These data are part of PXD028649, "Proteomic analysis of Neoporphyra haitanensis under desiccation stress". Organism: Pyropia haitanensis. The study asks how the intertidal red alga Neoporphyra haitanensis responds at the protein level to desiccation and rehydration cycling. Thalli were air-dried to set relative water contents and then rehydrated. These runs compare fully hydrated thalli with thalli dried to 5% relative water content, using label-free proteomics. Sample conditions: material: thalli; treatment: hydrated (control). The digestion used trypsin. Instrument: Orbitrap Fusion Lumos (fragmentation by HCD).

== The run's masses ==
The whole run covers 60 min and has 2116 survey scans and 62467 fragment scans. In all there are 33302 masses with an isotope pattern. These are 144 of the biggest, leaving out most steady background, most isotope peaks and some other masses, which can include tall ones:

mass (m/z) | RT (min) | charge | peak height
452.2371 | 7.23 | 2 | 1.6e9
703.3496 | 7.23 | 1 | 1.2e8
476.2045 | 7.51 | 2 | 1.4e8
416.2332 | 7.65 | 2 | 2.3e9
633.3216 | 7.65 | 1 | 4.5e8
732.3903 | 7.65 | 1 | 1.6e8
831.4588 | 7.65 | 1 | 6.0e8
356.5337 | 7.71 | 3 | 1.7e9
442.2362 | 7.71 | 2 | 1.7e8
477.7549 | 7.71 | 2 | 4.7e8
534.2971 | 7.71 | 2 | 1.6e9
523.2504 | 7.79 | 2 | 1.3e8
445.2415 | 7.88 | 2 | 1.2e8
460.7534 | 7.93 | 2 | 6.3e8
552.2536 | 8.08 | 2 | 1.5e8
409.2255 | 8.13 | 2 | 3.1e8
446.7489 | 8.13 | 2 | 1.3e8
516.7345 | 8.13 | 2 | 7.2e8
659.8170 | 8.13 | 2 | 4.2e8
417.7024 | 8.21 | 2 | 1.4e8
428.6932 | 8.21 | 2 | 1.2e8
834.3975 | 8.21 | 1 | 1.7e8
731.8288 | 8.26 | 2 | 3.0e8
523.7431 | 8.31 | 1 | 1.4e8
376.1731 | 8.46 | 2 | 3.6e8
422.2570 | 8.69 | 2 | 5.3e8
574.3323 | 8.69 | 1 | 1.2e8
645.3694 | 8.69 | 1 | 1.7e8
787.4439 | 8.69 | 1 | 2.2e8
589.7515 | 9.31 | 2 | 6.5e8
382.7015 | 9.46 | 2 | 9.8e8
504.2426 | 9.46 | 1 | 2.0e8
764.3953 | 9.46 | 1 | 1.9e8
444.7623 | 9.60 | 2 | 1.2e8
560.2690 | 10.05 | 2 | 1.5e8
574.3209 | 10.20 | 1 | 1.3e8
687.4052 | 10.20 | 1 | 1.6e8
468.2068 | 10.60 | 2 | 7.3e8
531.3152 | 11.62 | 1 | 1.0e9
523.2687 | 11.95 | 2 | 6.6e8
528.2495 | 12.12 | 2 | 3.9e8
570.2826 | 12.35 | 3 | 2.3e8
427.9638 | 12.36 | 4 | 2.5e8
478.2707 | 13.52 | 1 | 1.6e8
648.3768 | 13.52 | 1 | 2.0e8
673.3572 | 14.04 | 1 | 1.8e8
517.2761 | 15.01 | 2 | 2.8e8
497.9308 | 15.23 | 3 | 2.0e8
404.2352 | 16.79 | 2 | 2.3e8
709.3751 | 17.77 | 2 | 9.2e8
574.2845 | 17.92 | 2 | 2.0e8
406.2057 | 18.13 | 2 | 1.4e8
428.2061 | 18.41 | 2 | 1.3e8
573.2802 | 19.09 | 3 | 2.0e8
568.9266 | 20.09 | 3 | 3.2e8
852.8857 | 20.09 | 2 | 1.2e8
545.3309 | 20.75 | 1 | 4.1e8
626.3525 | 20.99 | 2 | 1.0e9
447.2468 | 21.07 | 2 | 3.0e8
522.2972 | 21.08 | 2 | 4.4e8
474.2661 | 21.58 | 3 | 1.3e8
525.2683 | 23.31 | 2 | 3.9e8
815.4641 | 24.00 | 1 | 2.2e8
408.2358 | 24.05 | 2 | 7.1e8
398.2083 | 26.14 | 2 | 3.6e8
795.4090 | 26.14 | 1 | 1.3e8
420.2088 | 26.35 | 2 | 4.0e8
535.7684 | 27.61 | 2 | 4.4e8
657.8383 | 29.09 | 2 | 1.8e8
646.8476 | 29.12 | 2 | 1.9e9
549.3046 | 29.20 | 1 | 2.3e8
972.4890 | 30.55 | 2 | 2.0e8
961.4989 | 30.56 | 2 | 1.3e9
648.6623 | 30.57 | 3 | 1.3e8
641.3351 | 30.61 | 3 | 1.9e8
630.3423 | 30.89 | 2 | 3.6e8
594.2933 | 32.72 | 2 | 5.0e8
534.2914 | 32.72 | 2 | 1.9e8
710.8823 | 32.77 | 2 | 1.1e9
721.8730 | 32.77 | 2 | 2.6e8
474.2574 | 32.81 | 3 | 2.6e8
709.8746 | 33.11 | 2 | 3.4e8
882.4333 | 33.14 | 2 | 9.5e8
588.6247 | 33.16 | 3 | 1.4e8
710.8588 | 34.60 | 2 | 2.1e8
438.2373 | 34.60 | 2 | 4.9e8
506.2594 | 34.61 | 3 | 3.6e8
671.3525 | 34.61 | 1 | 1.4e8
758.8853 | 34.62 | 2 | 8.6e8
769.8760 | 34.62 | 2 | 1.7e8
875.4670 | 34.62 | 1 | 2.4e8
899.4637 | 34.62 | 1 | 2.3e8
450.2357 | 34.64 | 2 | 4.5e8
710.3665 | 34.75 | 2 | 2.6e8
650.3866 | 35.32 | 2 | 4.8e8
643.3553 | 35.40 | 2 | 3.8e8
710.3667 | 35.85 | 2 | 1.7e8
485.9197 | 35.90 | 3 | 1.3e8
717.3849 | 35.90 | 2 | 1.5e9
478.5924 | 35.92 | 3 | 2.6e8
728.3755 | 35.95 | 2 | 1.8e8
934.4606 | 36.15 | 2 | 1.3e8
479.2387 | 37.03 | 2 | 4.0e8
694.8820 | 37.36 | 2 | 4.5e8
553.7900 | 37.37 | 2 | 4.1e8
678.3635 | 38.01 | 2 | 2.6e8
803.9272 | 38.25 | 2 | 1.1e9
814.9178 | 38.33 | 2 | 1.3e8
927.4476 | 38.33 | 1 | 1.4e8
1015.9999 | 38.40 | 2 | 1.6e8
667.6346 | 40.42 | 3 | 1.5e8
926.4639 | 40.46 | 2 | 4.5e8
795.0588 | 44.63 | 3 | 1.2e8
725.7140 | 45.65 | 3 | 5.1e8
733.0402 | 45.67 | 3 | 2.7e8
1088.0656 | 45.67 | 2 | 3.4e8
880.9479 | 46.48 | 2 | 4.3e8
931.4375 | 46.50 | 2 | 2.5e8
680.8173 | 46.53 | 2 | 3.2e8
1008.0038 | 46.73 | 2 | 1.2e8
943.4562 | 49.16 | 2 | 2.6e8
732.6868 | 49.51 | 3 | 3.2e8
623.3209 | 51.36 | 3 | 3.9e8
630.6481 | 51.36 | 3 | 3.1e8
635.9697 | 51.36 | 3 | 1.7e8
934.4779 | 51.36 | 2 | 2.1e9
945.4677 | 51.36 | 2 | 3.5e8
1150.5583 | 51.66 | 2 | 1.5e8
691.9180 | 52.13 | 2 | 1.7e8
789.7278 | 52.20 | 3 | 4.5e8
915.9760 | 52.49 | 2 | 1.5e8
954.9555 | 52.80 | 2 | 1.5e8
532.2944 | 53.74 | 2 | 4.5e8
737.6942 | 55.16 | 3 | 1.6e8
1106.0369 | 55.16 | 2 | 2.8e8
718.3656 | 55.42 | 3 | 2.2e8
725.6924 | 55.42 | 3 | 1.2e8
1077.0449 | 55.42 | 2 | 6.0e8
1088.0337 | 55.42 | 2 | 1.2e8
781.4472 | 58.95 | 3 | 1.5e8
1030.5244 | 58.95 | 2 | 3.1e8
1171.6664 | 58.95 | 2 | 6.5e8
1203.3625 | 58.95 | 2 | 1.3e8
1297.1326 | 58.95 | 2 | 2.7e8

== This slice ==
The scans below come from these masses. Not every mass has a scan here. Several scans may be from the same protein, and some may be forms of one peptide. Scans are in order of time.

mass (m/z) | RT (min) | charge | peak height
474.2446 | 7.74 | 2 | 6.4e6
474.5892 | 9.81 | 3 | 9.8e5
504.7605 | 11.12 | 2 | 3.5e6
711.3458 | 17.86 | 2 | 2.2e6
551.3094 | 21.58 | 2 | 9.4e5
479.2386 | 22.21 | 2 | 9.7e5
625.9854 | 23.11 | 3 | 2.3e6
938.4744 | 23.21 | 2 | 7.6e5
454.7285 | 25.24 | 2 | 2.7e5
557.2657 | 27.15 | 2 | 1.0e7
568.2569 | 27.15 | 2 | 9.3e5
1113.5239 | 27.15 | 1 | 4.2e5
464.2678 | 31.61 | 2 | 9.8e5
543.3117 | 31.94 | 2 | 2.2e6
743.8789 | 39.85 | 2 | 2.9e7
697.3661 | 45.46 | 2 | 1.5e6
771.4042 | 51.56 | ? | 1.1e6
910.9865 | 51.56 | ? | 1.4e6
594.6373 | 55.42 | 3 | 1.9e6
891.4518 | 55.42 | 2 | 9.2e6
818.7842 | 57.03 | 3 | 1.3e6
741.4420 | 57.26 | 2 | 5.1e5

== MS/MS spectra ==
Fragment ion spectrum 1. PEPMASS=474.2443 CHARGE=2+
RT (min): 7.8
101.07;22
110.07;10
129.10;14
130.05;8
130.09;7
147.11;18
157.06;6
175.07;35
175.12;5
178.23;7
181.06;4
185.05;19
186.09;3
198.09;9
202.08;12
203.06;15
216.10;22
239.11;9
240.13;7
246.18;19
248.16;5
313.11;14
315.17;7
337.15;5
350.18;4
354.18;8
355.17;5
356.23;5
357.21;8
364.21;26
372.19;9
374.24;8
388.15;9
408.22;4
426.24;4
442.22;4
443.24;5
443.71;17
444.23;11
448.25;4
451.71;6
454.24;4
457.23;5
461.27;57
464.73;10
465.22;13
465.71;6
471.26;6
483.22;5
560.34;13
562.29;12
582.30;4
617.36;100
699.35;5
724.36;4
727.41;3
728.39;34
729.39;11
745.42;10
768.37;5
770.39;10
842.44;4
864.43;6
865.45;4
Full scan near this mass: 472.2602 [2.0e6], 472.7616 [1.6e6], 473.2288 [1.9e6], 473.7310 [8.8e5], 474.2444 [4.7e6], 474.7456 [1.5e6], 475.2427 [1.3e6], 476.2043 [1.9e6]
Best hit: DSQGVSQVK
Confidence: 99%
Interpreted peaks:
101.07;22 "imm(Q)"
110.07;10 "?"
129.10;14 "y1-H2O"
130.05;8 "?"
130.09;7 "y1-NH3"
147.11;18 "y1"
157.06;6 "?"
175.07;35 "a2"
175.12;5 "?"
178.23;7 "?"
181.06;4 "?"
185.05;19 "b2-H2O"
186.09;3 "QG internal"
198.09;9 "SQ-H2O internal"
202.08;12 "?"
203.06;15 "b2"
216.10;22 "SQ internal"
239.11;9 "?"
240.13;7 "?"
246.18;19 "y2"
248.16;5 "?"
313.11;14 "b3-H2O"
315.17;7 "VSQ internal"
337.15;5 "?"
350.18;4 "?"
354.18;8 "?"
355.17;5 "?"
356.23;5 "y3-H2O"
357.21;8 "y3-NH3"
364.21;26 "y7-H2O(2+)"
372.19;9 "SQGV internal"
374.24;8 "y3"
388.15;9 "b4"
408.22;4 "y8-NH3(2+)"
426.24;4 "?"
442.22;4 "?"
443.24;5 "?"
443.71;17 "?"
444.23;11 "?"
448.25;4 "?"
451.71;6 "?"
454.24;4 "?"
457.23;5 "?"
461.27;57 "y4"
464.73;10 "?"
465.22;13 "?"
465.71;6 "?"
471.26;6 "?"
483.22;5 "?"
560.34;13 "y5"
562.29;12 "?"
582.30;4 "?"
617.36;100 "y6"
699.35;5 "?"
724.36;4 "?"
727.41;3 "y7-H2O"
728.39;34 "y7-NH3"
729.39;11 "?"
745.42;10 "y7"
768.37;5 "?"
770.39;10 "?"
842.44;4 "?"
864.43;6 "?"
865.45;4 "?"

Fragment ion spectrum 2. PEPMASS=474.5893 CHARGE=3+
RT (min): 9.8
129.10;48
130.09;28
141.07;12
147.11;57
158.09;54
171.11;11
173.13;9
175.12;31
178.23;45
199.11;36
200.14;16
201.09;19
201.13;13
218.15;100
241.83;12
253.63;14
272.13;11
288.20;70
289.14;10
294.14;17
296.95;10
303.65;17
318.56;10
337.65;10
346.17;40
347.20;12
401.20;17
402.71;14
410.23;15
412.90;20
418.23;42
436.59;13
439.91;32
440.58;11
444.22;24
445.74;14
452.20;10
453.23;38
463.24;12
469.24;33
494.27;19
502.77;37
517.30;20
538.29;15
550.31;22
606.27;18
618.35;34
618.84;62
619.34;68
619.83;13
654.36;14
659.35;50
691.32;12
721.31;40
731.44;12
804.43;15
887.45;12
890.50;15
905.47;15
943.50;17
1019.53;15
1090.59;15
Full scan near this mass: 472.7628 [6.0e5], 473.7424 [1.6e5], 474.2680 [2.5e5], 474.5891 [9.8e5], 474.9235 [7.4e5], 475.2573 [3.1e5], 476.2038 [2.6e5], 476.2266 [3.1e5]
Best hit: NAHRPDITVAEAK
Confidence: 99%
Interpreted peaks:
129.10;48 "y1-H2O"
130.09;28 "y1-NH3"
141.07;12 "?"
147.11;57 "y1"
158.09;54 "a2"
171.11;11 "VA internal"
173.13;9 "?"
175.12;31 "?"
178.23;45 "?"
199.11;36 "?"
200.14;16 "y2-H2O"
201.09;19 "AE internal"
201.13;13 "y2-NH3"
218.15;100 "y2"
241.83;12 "?"
253.63;14 "?"
272.13;11 "AEA internal"
288.20;70 "?"
289.14;10 "?"
294.14;17 "?"
296.95;10 "?"
303.65;17 "?"
318.56;10 "?"
337.65;10 "b6-NH3(2+)"
346.17;40 "b6(2+)"
347.20;12 "y3"
401.20;17 "y4-NH3"
402.71;14 "b7(2+)"
410.23;15 "?"
412.90;20 "?"
418.23;42 "y4"
436.59;13 "?"
439.91;32 "?"
440.58;11 "?"
444.22;24 "b8-H2O(2+)"
445.74;14 "?"
452.20;10 "?"
453.23;38 "b8(2+)"
463.24;12 "?"
469.24;33 "?"
494.27;19 "?"
502.77;37 "b9(2+)"
517.30;20 "y5"
538.29;15 "b10(2+)"
550.31;22 "y10(2+)"
606.27;18 "?"
618.35;34 "y6"
618.84;62 "y11(2+)"
619.34;68 "y11(2+) isotope"
619.83;13 "?"
654.36;14 "y12(2+)"
659.35;50 "?"
691.32;12 "b6"
721.31;40 "?"
731.44;12 "y7"
804.43;15 "?"
887.45;12 "b8-H2O"
890.50;15 "?"
905.47;15 "b8"
943.50;17 "y9"
1019.53;15 "?"
1090.59;15 "?"

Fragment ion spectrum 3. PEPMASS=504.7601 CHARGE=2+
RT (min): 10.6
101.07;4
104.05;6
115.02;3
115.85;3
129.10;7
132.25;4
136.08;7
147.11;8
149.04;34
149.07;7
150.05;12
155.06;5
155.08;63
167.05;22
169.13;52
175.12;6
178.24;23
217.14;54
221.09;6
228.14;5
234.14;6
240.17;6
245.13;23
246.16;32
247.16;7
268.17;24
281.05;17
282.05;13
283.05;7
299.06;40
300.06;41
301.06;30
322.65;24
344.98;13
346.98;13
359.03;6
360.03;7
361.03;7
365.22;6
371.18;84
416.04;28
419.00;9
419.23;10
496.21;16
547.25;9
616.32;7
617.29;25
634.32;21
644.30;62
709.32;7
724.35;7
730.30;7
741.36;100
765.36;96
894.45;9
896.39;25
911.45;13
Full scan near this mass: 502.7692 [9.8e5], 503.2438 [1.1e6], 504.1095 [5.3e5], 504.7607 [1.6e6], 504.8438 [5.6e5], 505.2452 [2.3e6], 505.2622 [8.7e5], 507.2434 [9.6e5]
Best hit: PGLPPGEDAR
Confidence: 99%
Interpreted peaks:
101.07;4 "?"
104.05;6 "?"
115.02;3 "?"
115.85;3 "?"
129.10;7 "?"
132.25;4 "?"
136.08;7 "?"
147.11;8 "?"
149.04;34 "?"
149.07;7 "?"
150.05;12 "?"
155.06;5 "?"
155.08;63 "b2"
167.05;22 "?"
169.13;52 "?"
175.12;6 "y1"
178.24;23 "?"
217.14;54 "?"
221.09;6 "?"
228.14;5 "?"
234.14;6 "?"
240.17;6 "a3"
245.13;23 "?"
246.16;32 "y2"
247.16;7 "?"
268.17;24 "b3"
281.05;17 "?"
282.05;13 "?"
283.05;7 "?"
299.06;40 "?"
300.06;41 "?"
301.06;30 "?"
322.65;24 "y6(2+)"
344.98;13 "?"
346.98;13 "?"
359.03;6 "?"
360.03;7 "?"
361.03;7 "?"
365.22;6 "b4"
371.18;84 "y7(2+)"
416.04;28 "?"
419.00;9 "?"
419.23;10 "?"
496.21;16 "PPGED internal"
547.25;9 "y5"
616.32;7 "?"
617.29;25 "?"
634.32;21 "?"
644.30;62 "y6"
709.32;7 "?"
724.35;7 "?"
730.30;7 "?"
741.36;100 "y7"
765.36;96 "?"
894.45;9 "?"
896.39;25 "?"
911.45;13 "y9"

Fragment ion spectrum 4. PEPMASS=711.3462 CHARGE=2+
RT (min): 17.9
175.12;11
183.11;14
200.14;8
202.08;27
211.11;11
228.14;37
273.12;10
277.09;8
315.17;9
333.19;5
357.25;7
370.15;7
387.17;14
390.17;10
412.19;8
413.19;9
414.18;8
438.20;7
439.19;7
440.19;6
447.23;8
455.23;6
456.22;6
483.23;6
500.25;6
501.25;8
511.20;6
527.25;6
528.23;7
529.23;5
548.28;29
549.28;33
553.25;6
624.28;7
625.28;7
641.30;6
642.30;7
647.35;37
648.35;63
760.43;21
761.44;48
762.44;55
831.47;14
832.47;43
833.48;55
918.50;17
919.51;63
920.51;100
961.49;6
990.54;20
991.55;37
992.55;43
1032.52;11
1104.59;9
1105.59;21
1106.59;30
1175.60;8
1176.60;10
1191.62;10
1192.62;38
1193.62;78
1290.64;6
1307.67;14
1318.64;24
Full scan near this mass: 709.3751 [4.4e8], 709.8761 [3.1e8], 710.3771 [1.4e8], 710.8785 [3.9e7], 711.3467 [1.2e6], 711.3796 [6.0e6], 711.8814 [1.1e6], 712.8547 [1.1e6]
Best hit: M[+15.9949]EIATDEASTPIK
Confidence: 90%
Interpreted peaks:
175.12;11 "?"
183.11;14 "?"
200.14;8 "?"
202.08;27 "?"
211.11;11 "?"
228.14;37 "?"
273.12;10 "?"
277.09;8 "b2"
315.17;9 "?"
333.19;5 "?"
357.25;7 "y3"
370.15;7 "?"
387.17;14 "?"
390.17;10 "b3"
412.19;8 "?"
413.19;9 "?"
414.18;8 "?"
438.20;7 "?"
439.19;7 "?"
440.19;6 "?"
447.23;8 "?"
455.23;6 "?"
456.22;6 "?"
483.23;6 "?"
500.25;6 "?"
501.25;8 "?"
511.20;6 "?"
527.25;6 "?"
528.23;7 "?"
529.23;5 "?"
548.28;29 "?"
549.28;33 "?"
553.25;6 "?"
624.28;7 "?"
625.28;7 "?"
641.30;6 "?"
642.30;7 "?"
647.35;37 "?"
648.35;63 "?"
760.43;21 "?"
761.44;48 "?"
762.44;55 "?"
831.47;14 "?"
832.47;43 "?"
833.48;55 "?"
918.50;17 "?"
919.51;63 "?"
920.51;100 "?"
961.49;6 "y9"
990.54;20 "?"
991.55;37 "?"
992.55;43 "?"
1032.52;11 "y10"
1104.59;9 "?"
1105.59;21 "?"
1106.59;30 "?"
1175.60;8 "?"
1176.60;10 "?"
1191.62;10 "?"
1192.62;38 "?"
1193.62;78 "?"
1290.64;6 "?"
1307.67;14 "?"
1318.64;24 "?"

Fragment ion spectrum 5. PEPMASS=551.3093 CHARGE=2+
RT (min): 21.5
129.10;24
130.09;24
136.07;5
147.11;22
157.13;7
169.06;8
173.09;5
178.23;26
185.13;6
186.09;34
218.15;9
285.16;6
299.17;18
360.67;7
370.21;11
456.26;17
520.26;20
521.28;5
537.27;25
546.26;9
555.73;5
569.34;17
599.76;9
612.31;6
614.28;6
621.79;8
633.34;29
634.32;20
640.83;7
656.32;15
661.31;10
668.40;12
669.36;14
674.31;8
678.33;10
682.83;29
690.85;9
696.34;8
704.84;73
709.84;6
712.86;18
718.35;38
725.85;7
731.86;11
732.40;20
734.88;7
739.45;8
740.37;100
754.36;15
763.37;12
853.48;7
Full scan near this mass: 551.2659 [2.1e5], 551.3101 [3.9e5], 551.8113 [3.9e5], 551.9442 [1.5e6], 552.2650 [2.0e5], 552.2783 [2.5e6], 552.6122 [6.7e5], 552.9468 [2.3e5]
Best hit: LANAVLPTM[+15.9949]R
Confidence: 90%
Interpreted peaks:
129.10;24 "?"
130.09;24 "?"
136.07;5 "?"
147.11;22 "?"
157.13;7 "a2"
169.06;8 "?"
173.09;5 "?"
178.23;26 "?"
185.13;6 "b2"
186.09;34 "?"
218.15;9 "?"
285.16;6 "?"
299.17;18 "b3"
360.67;7 "?"
370.21;11 "b4"
456.26;17 "y4-CH4SO"
520.26;20 "y4"
521.28;5 "?"
537.27;25 "?"
546.26;9 "?"
555.73;5 "?"
569.34;17 "y5-CH4SO"
599.76;9 "?"
612.31;6 "?"
614.28;6 "?"
621.79;8 "?"
633.34;29 "y5"
634.32;20 "?"
640.83;7 "?"
656.32;15 "?"
661.31;10 "?"
668.40;12 "?"
669.36;14 "?"
674.31;8 "?"
678.33;10 "?"
682.83;29 "?"
690.85;9 "?"
696.34;8 "?"
704.84;73 "?"
709.84;6 "?"
712.86;18 "?"
718.35;38 "?"
725.85;7 "?"
731.86;11 "?"
732.40;20 "y6"
734.88;7 "?"
739.45;8 "?"
740.37;100 "?"
754.36;15 "?"
763.37;12 "?"
853.48;7 "?"

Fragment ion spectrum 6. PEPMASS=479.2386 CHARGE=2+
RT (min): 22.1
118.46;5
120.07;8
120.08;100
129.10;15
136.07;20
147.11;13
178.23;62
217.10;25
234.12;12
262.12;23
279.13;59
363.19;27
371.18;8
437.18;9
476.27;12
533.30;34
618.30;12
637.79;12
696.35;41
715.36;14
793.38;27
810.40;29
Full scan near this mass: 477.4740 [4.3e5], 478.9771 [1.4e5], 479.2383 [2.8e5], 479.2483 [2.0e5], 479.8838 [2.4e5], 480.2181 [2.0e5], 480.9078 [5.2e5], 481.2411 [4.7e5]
Best hit: FNYGLSEK
Confidence: 99%
Interpreted peaks:
118.46;5 "?"
120.07;8 "?"
120.08;100 "imm(F)"
129.10;15 "y1-H2O"
136.07;20 "imm(Y)"
147.11;13 "y1"
178.23;62 "?"
217.10;25 "?"
234.12;12 "a2"
262.12;23 "b2"
279.13;59 "?"
363.19;27 "y3"
371.18;8 "?"
437.18;9 "?"
476.27;12 "y4"
533.30;34 "y5"
618.30;12 "?"
637.79;12 "?"
696.35;41 "y6"
715.36;14 "?"
793.38;27 "y7-NH3"
810.40;29 "y7"

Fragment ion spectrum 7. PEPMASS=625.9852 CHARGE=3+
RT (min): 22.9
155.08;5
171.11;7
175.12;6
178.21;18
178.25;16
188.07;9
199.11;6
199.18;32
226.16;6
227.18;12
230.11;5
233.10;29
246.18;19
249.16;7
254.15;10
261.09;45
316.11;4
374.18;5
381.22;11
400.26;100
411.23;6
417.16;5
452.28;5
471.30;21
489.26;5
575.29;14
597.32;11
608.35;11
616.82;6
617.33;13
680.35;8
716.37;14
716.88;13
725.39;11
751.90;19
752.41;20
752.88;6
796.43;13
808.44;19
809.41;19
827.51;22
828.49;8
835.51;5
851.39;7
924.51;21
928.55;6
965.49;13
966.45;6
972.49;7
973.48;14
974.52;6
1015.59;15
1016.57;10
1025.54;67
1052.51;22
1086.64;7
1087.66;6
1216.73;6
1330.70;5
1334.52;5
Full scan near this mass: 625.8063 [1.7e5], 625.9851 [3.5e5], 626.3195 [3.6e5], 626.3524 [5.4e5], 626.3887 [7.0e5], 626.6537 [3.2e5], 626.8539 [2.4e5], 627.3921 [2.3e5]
Best hit: MEIATDEASTPIKQDVK
Confidence: 99%
Interpreted peaks:
155.08;5 "?"
171.11;7 "?"
175.12;6 "?"
178.21;18 "?"
178.25;16 "?"
188.07;9 "?"
199.11;6 "?"
199.18;32 "?"
226.16;6 "?"
227.18;12 "?"
230.11;5 "?"
233.10;29 "a2"
246.18;19 "y2"
249.16;7 "?"
254.15;10 "?"
261.09;45 "b2"
316.11;4 "?"
374.18;5 "b3"
381.22;11 "?"
400.26;100 "?"
411.23;6 "?"
417.16;5 "ATDE internal"
452.28;5 "?"
471.30;21 "?"
489.26;5 "y4"
575.29;14 "?"
597.32;11 "?"
608.35;11 "?"
616.82;6 "?"
617.33;13 "?"
680.35;8 "?"
716.37;14 "y13(2+)"
716.88;13 "?"
725.39;11 "?"
751.90;19 "y14(2+)"
752.41;20 "?"
752.88;6 "?"
796.43;13 "?"
808.44;19 "y15(2+)"
809.41;19 "?"
827.51;22 "y7"
828.49;8 "?"
835.51;5 "?"
851.39;7 "?"
924.51;21 "?"
928.55;6 "y8"
965.49;13 "?"
966.45;6 "?"
972.49;7 "?"
973.48;14 "?"
974.52;6 "?"
1015.59;15 "y9"
1016.57;10 "?"
1025.54;67 "?"
1052.51;22 "?"
1086.64;7 "y10"
1087.66;6 "?"
1216.73;6 "?"
1330.70;5 "y12"
1334.52;5 "?"

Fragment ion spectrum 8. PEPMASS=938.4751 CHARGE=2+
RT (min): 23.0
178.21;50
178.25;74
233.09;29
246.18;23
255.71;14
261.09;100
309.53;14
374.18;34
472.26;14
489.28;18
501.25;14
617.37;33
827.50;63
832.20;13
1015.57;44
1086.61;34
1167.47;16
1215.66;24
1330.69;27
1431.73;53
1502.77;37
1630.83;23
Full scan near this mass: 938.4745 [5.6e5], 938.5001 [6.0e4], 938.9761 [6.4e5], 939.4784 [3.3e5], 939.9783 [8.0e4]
Same neutral mass as scan 7, in a different charge state and at about the same time. Shared peaks include scan 7's b2, b3, y2, y7, y9 and y12.
Best hit: MEIATDEASTPIKQDVK
Confidence: 99%
Interpreted peaks:
178.21;50 "?"
178.25;74 "?"
233.09;29 "a2"
246.18;23 "y2"
255.71;14 "?"
261.09;100 "b2"
309.53;14 "?"
374.18;34 "b3"
472.26;14 "?"
489.28;18 "?"
501.25;14 "?"
617.37;33 "y5"
827.50;63 "y7"
832.20;13 "?"
1015.57;44 "y9"
1086.61;34 "y10"
1167.47;16 "?"
1215.66;24 "y11"
1330.69;27 "y12"
1431.73;53 "y13"
1502.77;37 "y14"
1630.83;23 "?"

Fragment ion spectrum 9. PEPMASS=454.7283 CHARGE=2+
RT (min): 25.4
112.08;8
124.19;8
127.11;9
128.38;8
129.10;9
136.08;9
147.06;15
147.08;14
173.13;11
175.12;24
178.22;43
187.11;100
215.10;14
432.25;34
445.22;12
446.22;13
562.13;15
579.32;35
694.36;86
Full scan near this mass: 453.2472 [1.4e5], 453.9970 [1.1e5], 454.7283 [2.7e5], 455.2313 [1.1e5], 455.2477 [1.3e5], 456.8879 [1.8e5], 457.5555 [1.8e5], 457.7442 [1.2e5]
Best hit: DVDFSAVR
Confidence: 85%
Interpreted peaks:
112.08;8 "?"
124.19;8 "?"
127.11;9 "?"
128.38;8 "?"
129.10;9 "?"
136.08;9 "?"
147.06;15 "?"
147.08;14 "?"
173.13;11 "?"
175.12;24 "y1"
178.22;43 "?"
187.11;100 "a2"
215.10;14 "b2"
432.25;34 "y4"
445.22;12 "?"
446.22;13 "?"
562.13;15 "?"
579.32;35 "y5"
694.36;86 "y6"

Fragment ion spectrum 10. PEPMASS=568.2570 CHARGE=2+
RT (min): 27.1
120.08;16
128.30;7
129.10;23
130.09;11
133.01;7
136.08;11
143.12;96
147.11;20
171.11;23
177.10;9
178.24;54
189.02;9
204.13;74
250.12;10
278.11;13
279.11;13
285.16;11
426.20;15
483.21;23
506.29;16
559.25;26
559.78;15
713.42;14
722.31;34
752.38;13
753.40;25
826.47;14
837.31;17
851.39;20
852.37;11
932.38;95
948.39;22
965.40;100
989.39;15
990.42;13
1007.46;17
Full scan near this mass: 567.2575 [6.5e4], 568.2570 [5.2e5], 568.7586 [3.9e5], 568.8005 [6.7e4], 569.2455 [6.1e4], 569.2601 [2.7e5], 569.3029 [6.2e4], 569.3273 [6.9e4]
Best hit: GLNEYAFDGK + a sodium ion in place of a proton (+21.982 Da) (site open)
Confidence: 90%
Interpreted peaks:
120.08;16 "imm(F)"
128.30;7 "?"
129.10;23 "y1-H2O"
130.09;11 "y1-NH3"
133.01;7 "?"
136.08;11 "imm(Y)"
143.12;96 "a2"
147.11;20 "y1"
171.11;23 "b2"
177.10;9 "?"
178.24;54 "?"
189.02;9 "?"
204.13;74 "y2"
250.12;10 "?"
278.11;13 "?"
279.11;13 "?"
285.16;11 "b3"
426.20;15 "?"
483.21;23 "y8(2+)"
506.29;16 "?"
559.25;26 "y5"
559.78;15 "?"
713.42;14 "?"
722.31;34 "y6"
752.38;13 "?"
753.40;25 "?"
826.47;14 "?"
837.31;17 "?"
851.39;20 "?"
852.37;11 "?"
932.38;95 "b8"
948.39;22 "?"
965.40;100 "y8"
989.39;15 "b9"
990.42;13 "?"
1007.46;17 "?"

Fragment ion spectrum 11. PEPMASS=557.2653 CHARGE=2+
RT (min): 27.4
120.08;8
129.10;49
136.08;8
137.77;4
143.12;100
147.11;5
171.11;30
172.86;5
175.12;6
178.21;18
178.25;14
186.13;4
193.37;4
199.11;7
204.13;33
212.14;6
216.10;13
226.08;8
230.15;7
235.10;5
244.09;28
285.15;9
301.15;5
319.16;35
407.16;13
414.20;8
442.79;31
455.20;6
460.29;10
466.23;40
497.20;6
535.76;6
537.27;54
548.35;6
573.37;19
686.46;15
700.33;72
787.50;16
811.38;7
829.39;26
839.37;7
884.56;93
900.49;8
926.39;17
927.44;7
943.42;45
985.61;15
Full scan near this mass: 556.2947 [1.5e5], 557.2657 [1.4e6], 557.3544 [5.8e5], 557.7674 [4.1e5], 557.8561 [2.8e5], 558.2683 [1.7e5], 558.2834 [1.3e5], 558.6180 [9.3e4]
Against scan 10, this peptide measures about 21.98 Da lighter. The peaks in common include scan 10's b2, b3, y1 and y2. Moved by the same mass: scan 10's y5 to 537.27, y6 to 700.33, y8 to 943.42.
Best hit: GLNEYAFDGK
Confidence: 99%
Interpreted peaks:
120.08;8 "imm(F)"
129.10;49 "y1-H2O"
136.08;8 "imm(Y)"
137.77;4 "?"
143.12;100 "a2"
147.11;5 "y1"
171.11;30 "b2"
172.86;5 "?"
175.12;6 "?"
178.21;18 "?"
178.25;14 "?"
186.13;4 "?"
193.37;4 "?"
199.11;7 "?"
204.13;33 "y2"
212.14;6 "?"
216.10;13 "NE-CO internal"
226.08;8 "NE-H2O internal"
230.15;7 "?"
235.10;5 "?"
244.09;28 "NE internal"
285.15;9 "b3"
301.15;5 "y3-H2O"
319.16;35 "y3"
407.16;13 "NEY internal"
414.20;8 "b4"
442.79;31 "?"
455.20;6 "?"
460.29;10 "?"
466.23;40 "y4"
497.20;6 "YAFD internal"
535.76;6 "?"
537.27;54 "y5"
548.35;6 "?"
573.37;19 "?"
686.46;15 "?"
700.33;72 "y6"
787.50;16 "?"
811.38;7 "y7-H2O"
829.39;26 "y7"
839.37;7 "?"
884.56;93 "?"
900.49;8 "?"
926.39;17 "y8-NH3"
927.44;7 "?"
943.42;45 "y8"
985.61;15 "?"

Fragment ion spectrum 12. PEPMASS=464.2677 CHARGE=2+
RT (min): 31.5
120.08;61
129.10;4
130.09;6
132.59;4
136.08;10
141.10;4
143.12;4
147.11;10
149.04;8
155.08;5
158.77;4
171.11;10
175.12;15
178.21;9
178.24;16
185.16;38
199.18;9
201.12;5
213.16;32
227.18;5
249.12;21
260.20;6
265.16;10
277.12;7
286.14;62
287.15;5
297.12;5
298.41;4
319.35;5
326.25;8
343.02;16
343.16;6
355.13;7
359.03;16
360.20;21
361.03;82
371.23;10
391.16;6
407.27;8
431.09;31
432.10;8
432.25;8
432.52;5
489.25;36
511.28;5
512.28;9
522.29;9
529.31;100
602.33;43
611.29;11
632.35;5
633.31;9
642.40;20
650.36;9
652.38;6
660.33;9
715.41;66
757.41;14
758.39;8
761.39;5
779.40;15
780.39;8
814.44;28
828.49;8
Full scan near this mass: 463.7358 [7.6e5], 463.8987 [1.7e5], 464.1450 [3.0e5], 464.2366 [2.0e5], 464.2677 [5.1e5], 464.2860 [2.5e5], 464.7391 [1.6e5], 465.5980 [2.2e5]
Best hit: LGDLPGLSR
Confidence: 99%
Interpreted peaks:
120.08;61 "?"
129.10;4 "?"
130.09;6 "?"
132.59;4 "?"
136.08;10 "?"
141.10;4 "?"
143.12;4 "a2"
147.11;10 "?"
149.04;8 "?"
155.08;5 "?"
158.77;4 "?"
171.11;10 "b2"
175.12;15 "y1"
178.21;9 "?"
178.24;16 "?"
185.16;38 "?"
199.18;9 "?"
201.12;5 "?"
213.16;32 "?"
227.18;5 "?"
249.12;21 "?"
260.20;6 "?"
265.16;10 "y5(2+)"
277.12;7 "?"
286.14;62 "b3"
287.15;5 "?"
297.12;5 "?"
298.41;4 "?"
319.35;5 "?"
326.25;8 "?"
343.02;16 "?"
343.16;6 "?"
355.13;7 "?"
359.03;16 "?"
360.20;21 "?"
361.03;82 "?"
371.23;10 "?"
391.16;6 "?"
407.27;8 "?"
431.09;31 "?"
432.10;8 "?"
432.25;8 "y4"
432.52;5 "?"
489.25;36 "?"
511.28;5 "?"
512.28;9 "y5-NH3"
522.29;9 "?"
529.31;100 "y5"
602.33;43 "?"
611.29;11 "?"
632.35;5 "?"
633.31;9 "?"
642.40;20 "y6"
650.36;9 "?"
652.38;6 "?"
660.33;9 "?"
715.41;66 "?"
757.41;14 "y7"
758.39;8 "?"
761.39;5 "?"
779.40;15 "?"
780.39;8 "?"
814.44;28 "y8"
828.49;8 "?"

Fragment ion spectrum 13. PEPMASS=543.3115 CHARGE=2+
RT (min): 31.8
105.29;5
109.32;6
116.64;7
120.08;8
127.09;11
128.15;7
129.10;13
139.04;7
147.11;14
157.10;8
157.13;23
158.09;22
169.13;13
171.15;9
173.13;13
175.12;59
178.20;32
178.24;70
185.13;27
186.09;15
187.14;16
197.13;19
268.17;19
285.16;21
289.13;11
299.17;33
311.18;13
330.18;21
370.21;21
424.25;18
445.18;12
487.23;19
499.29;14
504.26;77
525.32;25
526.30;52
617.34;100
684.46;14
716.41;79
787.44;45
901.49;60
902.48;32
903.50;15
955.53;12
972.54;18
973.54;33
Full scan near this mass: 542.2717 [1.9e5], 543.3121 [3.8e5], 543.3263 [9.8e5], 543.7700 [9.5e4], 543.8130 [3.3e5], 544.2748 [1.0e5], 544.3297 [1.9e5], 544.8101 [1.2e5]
Compared with scan 5, the neutral mass is about 16.00 Da lighter. The peaks in common include scan 5's b2, b3 and b4. Moved by the same mass: scan 5's y4 to 504.26, y5 to 617.34, y6 to 716.41.
Best hit: LANAVLPTMR
Confidence: 99%
Interpreted peaks:
105.29;5 "?"
109.32;6 "?"
116.64;7 "?"
120.08;8 "?"
127.09;11 "?"
128.15;7 "?"
129.10;13 "?"
139.04;7 "?"
147.11;14 "?"
157.10;8 "?"
157.13;23 "a2"
158.09;22 "y1-NH3"
169.13;13 "?"
171.15;9 "?"
173.13;13 "?"
175.12;59 "y1"
178.20;32 "?"
178.24;70 "?"
185.13;27 "b2"
186.09;15 "AN internal"
187.14;16 "?"
197.13;19 "?"
268.17;19 "?"
285.16;21 "?"
289.13;11 "y2-NH3"
299.17;33 "b3"
311.18;13 "?"
330.18;21 "?"
370.21;21 "b4"
424.25;18 "?"
445.18;12 "?"
487.23;19 "y4-NH3"
499.29;14 "?"
504.26;77 "y4"
525.32;25 "?"
526.30;52 "?"
617.34;100 "y5"
684.46;14 "?"
716.41;79 "y6"
787.44;45 "y7"
901.49;60 "y8"
902.48;32 "?"
903.50;15 "?"
955.53;12 "?"
972.54;18 "y9"
973.54;33 "?"

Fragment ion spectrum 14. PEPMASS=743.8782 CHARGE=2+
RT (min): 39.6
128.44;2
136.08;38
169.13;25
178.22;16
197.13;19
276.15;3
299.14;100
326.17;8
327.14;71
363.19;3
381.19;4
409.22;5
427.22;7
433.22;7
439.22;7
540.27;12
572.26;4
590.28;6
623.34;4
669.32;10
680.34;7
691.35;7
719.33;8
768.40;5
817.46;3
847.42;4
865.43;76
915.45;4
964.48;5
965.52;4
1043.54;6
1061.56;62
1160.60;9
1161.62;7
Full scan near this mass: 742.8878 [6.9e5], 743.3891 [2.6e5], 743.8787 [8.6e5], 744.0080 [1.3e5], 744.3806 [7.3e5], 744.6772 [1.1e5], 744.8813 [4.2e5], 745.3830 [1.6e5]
Best hit: YYVPVPVETYEK
Confidence: 99%
Interpreted peaks:
128.44;2 "?"
136.08;38 "imm(Y)"
169.13;25 "VP-CO internal"
178.22;16 "?"
197.13;19 "VP internal"
276.15;3 "y2"
299.14;100 "a2"
326.17;8 "PVE internal"
327.14;71 "b2"
363.19;3 "?"
381.19;4 "?"
409.22;5 "?"
427.22;7 "PVET internal"
433.22;7 "y7(2+)"
439.22;7 "y3"
540.27;12 "y4"
572.26;4 "?"
590.28;6 "PVETY internal"
623.34;4 "?"
669.32;10 "y5"
680.34;7 "?"
691.35;7 "?"
719.33;8 "PVETYE internal"
768.40;5 "?"
817.46;3 "?"
847.42;4 "y7-H2O"
865.43;76 "y7"
915.45;4 "?"
964.48;5 "y8"
965.52;4 "?"
1043.54;6 "y9-H2O"
1061.56;62 "y9"
1160.60;9 "y10"
1161.62;7 "?"

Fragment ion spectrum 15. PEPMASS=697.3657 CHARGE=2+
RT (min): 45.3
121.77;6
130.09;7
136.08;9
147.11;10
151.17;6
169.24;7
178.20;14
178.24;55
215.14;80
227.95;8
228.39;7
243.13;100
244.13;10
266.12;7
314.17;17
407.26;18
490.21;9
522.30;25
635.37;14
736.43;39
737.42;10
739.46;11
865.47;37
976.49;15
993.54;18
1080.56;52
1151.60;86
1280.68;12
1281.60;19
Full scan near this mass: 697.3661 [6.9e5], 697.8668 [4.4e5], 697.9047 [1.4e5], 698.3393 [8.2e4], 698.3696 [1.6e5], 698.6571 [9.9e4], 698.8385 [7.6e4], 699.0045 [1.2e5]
Best hit: LEASQETLDFLK
Confidence: 99%
Interpreted peaks:
121.77;6 "?"
130.09;7 "y1-NH3"
136.08;9 "?"
147.11;10 "y1"
151.17;6 "?"
169.24;7 "?"
178.20;14 "?"
178.24;55 "?"
215.14;80 "a2"
227.95;8 "?"
228.39;7 "?"
243.13;100 "b2"
244.13;10 "?"
266.12;7 "?"
314.17;17 "b3"
407.26;18 "y3"
490.21;9 "?"
522.30;25 "y4"
635.37;14 "y5"
736.43;39 "y6"
737.42;10 "?"
739.46;11 "?"
865.47;37 "y7"
976.49;15 "y8-NH3"
993.54;18 "y8"
1080.56;52 "y9"
1151.60;86 "y10"
1280.68;12 "?"
1281.60;19 "?"

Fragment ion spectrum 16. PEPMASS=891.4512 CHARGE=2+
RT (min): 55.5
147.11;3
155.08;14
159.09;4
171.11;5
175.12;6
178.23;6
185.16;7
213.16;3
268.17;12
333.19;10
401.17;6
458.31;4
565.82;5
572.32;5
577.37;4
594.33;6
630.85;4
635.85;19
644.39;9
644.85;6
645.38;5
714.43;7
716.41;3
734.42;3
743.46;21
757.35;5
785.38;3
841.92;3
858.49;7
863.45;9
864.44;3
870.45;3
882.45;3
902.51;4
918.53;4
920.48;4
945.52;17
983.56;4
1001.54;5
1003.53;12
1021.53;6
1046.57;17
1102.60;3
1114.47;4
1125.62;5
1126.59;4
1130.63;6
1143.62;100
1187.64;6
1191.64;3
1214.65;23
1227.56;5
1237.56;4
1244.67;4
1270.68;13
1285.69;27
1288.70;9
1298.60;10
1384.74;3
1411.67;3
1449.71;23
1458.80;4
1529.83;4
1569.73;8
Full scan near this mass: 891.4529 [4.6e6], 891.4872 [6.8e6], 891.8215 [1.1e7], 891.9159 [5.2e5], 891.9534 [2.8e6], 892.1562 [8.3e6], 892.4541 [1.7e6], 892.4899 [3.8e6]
Best hit: VLGTLALLDEGETDWK with a sodium ion in place of a proton (+21.982 Da); the site is not settled
Confidence: 90%
Interpreted peaks:
147.11;3 "y1"
155.08;14 "?"
159.09;4 "imm(W)"
171.11;5 "?"
175.12;6 "?"
178.23;6 "?"
185.16;7 "a2"
213.16;3 "b2"
268.17;12 "?"
333.19;10 "y2"
401.17;6 "?"
458.31;4 "?"
565.82;5 "?"
572.32;5 "?"
577.37;4 "?"
594.33;6 "?"
630.85;4 "?"
635.85;19 "?"
644.39;9 "?"
644.85;6 "?"
645.38;5 "?"
714.43;7 "?"
716.41;3 "?"
734.42;3 "?"
743.46;21 "?"
757.35;5 "?"
785.38;3 "y14(2+)"
841.92;3 "y15(2+)"
858.49;7 "?"
863.45;9 "?"
864.44;3 "?"
870.45;3 "?"
882.45;3 "parent-H2O(2+)"
902.51;4 "?"
918.53;4 "?"
920.48;4 "?"
945.52;17 "?"
983.56;4 "?"
1001.54;5 "?"
1003.53;12 "?"
1021.53;6 "?"
1046.57;17 "?"
1102.60;3 "?"
1114.47;4 "y9"
1125.62;5 "?"
1126.59;4 "?"
1130.63;6 "?"
1143.62;100 "?"
1187.64;6 "?"
1191.64;3 "?"
1214.65;23 "?"
1227.56;5 "y10"
1237.56;4 "?"
1244.67;4 "?"
1270.68;13 "?"
1285.69;27 "?"
1288.70;9 "?"
1298.60;10 "y11"
1384.74;3 "?"
1411.67;3 "y12"
1449.71;23 "b14"
1458.80;4 "?"
1529.83;4 "?"
1569.73;8 "y14"

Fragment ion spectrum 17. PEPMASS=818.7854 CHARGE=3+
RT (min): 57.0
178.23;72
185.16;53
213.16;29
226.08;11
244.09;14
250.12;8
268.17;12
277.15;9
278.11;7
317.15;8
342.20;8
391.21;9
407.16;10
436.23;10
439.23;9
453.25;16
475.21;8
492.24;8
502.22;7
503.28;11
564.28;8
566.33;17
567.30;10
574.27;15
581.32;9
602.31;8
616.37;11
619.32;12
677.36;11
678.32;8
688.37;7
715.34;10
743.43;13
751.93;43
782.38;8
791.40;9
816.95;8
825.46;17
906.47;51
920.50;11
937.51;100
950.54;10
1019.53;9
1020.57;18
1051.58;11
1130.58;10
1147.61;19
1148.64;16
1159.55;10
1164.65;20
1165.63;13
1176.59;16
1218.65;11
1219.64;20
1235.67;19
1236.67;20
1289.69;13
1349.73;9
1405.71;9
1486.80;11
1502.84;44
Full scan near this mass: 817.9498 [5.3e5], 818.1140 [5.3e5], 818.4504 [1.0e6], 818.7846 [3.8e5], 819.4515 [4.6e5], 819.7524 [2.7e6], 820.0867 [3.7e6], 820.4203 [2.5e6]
Best hit: LVENYLAFPGLANIPSHLELNK at M+2
Confidence: 90%
Interpreted peaks:
178.23;72 "?"
185.16;53 "a2"
213.16;29 "b2"
226.08;11 "EN-H2O internal"
244.09;14 "EN internal"
250.12;8 "NY-CO internal"
268.17;12 "PGL internal"
277.15;9 "YL internal"
278.11;7 "NY internal"
317.15;8 "?"
342.20;8 "b3"
391.21;9 "?"
407.16;10 "ENY internal"
436.23;10 "?"
439.23;9 "?"
453.25;16 "PGLAN internal"
475.21;8 "?"
492.24;8 "?"
502.22;7 "?"
503.28;11 "y4"
564.28;8 "PSHLE internal"
566.33;17 "PGLANI internal"
567.30;10 "?"
574.27;15 "?"
581.32;9 "?"
602.31;8 "?"
616.37;11 "y5"
619.32;12 "b5"
677.36;11 "PSHLEL internal"
678.32;8 "?"
688.37;7 "?"
715.34;10 "?"
743.43;13 "?"
751.93;43 "y14(2+)"
782.38;8 "?"
791.40;9 "?"
816.95;8 "y15-NH3(2+)"
825.46;17 "y15(2+)"
906.47;51 "?"
920.50;11 "y8-NH3"
937.51;100 "y8"
950.54;10 "?"
1019.53;9 "?"
1020.57;18 "?"
1051.58;11 "?"
1130.58;10 "?"
1147.61;19 "y10-NH3"
1148.64;16 "?"
1159.55;10 "?"
1164.65;20 "y10"
1165.63;13 "?"
1176.59;16 "?"
1218.65;11 "y11-NH3"
1219.64;20 "?"
1235.67;19 "y11"
1236.67;20 "y11 isotope"
1289.69;13 "?"
1349.73;9 "?"
1405.71;9 "?"
1486.80;11 "?"
1502.84;44 "y14"

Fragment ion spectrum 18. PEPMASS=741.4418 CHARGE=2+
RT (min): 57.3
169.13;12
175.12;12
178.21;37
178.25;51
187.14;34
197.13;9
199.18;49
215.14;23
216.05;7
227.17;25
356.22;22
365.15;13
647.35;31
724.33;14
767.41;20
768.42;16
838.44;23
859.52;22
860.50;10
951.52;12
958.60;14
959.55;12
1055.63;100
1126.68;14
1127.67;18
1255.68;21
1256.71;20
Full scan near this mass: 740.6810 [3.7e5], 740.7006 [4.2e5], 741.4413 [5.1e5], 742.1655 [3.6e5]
Best hit: LIEAPVVLPVFER
Confidence: 99%
Interpreted peaks:
169.13;12 "PV-CO internal"
175.12;12 "y1"
178.21;37 "?"
178.25;51 "?"
187.14;34 "?"
197.13;9 "PV internal"
199.18;49 "a2"
215.14;23 "?"
216.05;7 "?"
227.17;25 "b2"
356.22;22 "b3"
365.15;13 "?"
647.35;31 "y5"
724.33;14 "?"
767.41;20 "?"
768.42;16 "?"
838.44;23 "?"
859.52;22 "y7"
860.50;10 "?"
951.52;12 "?"
958.60;14 "?"
959.55;12 "?"
1055.63;100 "y9"
1126.68;14 "y10"
1127.67;18 "?"
1255.68;21 "y11"
1256.71;20 "?"

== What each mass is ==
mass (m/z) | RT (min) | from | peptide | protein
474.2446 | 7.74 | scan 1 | DSQGVSQVK | Uncharacterized protein (A0ACC3C9J2)
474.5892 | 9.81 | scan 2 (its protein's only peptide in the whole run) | NAHRPDITVAEAK | Uncharacterized protein (A0ACC3BKP7) (rests on one peptide)
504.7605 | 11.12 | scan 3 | PGLPPGEDAR | Uncharacterized protein (A0ACC3BI90)
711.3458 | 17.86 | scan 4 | M[+15.9949]EIATDEASTPIK | Uncharacterized protein (A0ACC3CIR9)
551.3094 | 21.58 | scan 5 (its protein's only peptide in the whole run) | LANAVLPTM[+15.9949]R | Uncharacterized protein (A0ACC3C172) (rests on one peptide)
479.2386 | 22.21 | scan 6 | FNYGLSEK | rps4
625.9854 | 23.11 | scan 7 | MEIATDEASTPIKQDVK | Uncharacterized protein (A0ACC3CIR9)
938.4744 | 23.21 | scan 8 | MEIATDEASTPIKQDVK | Uncharacterized protein (A0ACC3CIR9)
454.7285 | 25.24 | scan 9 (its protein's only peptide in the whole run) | DVDFSAVR | Uncharacterized protein (A0ACC3BKN1) (rests on one peptide)
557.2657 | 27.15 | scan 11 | GLNEYAFDGK | Uncharacterized protein (A0ACC3CIR9)
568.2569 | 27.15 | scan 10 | GLNEYAFDGK, carrying a sodium ion in place of a proton (+21.982 Da) at an undetermined site | Uncharacterized protein (A0ACC3CIR9)
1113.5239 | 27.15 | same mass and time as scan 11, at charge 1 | GLNEYAFDGK | Uncharacterized protein (A0ACC3CIR9)
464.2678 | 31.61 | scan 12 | LGDLPGLSR | rps4
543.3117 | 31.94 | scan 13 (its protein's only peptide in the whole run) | LANAVLPTMR | Uncharacterized protein (A0ACC3C172) (rests on one peptide)
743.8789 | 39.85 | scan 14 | YYVPVPVETYEK | Uncharacterized protein (A0ACC3BI90)
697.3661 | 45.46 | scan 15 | LEASQETLDFLK | Uncharacterized protein (A0ACC3C8C5)
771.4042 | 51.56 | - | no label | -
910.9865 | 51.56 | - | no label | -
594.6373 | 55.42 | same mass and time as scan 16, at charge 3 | VLGTLALLDEGETDWK, carrying a sodium ion in place of a proton (+21.982 Da) at an undetermined site | Uncharacterized protein (A0ACC3CIR9)
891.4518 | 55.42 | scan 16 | VLGTLALLDEGETDWK with a sodium ion in place of a proton (+21.982 Da); the site is not settled | Uncharacterized protein (A0ACC3CIR9)
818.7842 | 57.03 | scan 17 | LVENYLAFPGLANIPSHLELNK at M+2 | rps4
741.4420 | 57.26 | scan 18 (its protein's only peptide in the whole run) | LIEAPVVLPVFER | Uncharacterized protein (A0ACC3BP34) (rests on one peptide)

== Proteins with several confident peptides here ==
- Scans 3 and 14: 2 peptides of Uncharacterized protein (I4F81_000088, A0ACC3BI90, Pyropia yezoensis). These scans cover residues 145-154 and 161-172 of its 294 residues.
- Scans 4, 7, 8, 10, 11 and 16: 4 peptides of Uncharacterized protein (I4F81_012472, A0ACC3CIR9, Pyropia yezoensis). These scans cover residues 128-144, 206-221 and 266-275 of its 310 residues.
- Scans 6, 12 and 17: 3 peptides of Small ribosomal subunit protein uS4c (rps4, Q1XDR8, Pyropia yezoensis). These scans cover residues 15-23, 57-64 and 148-169 of its 201 residues.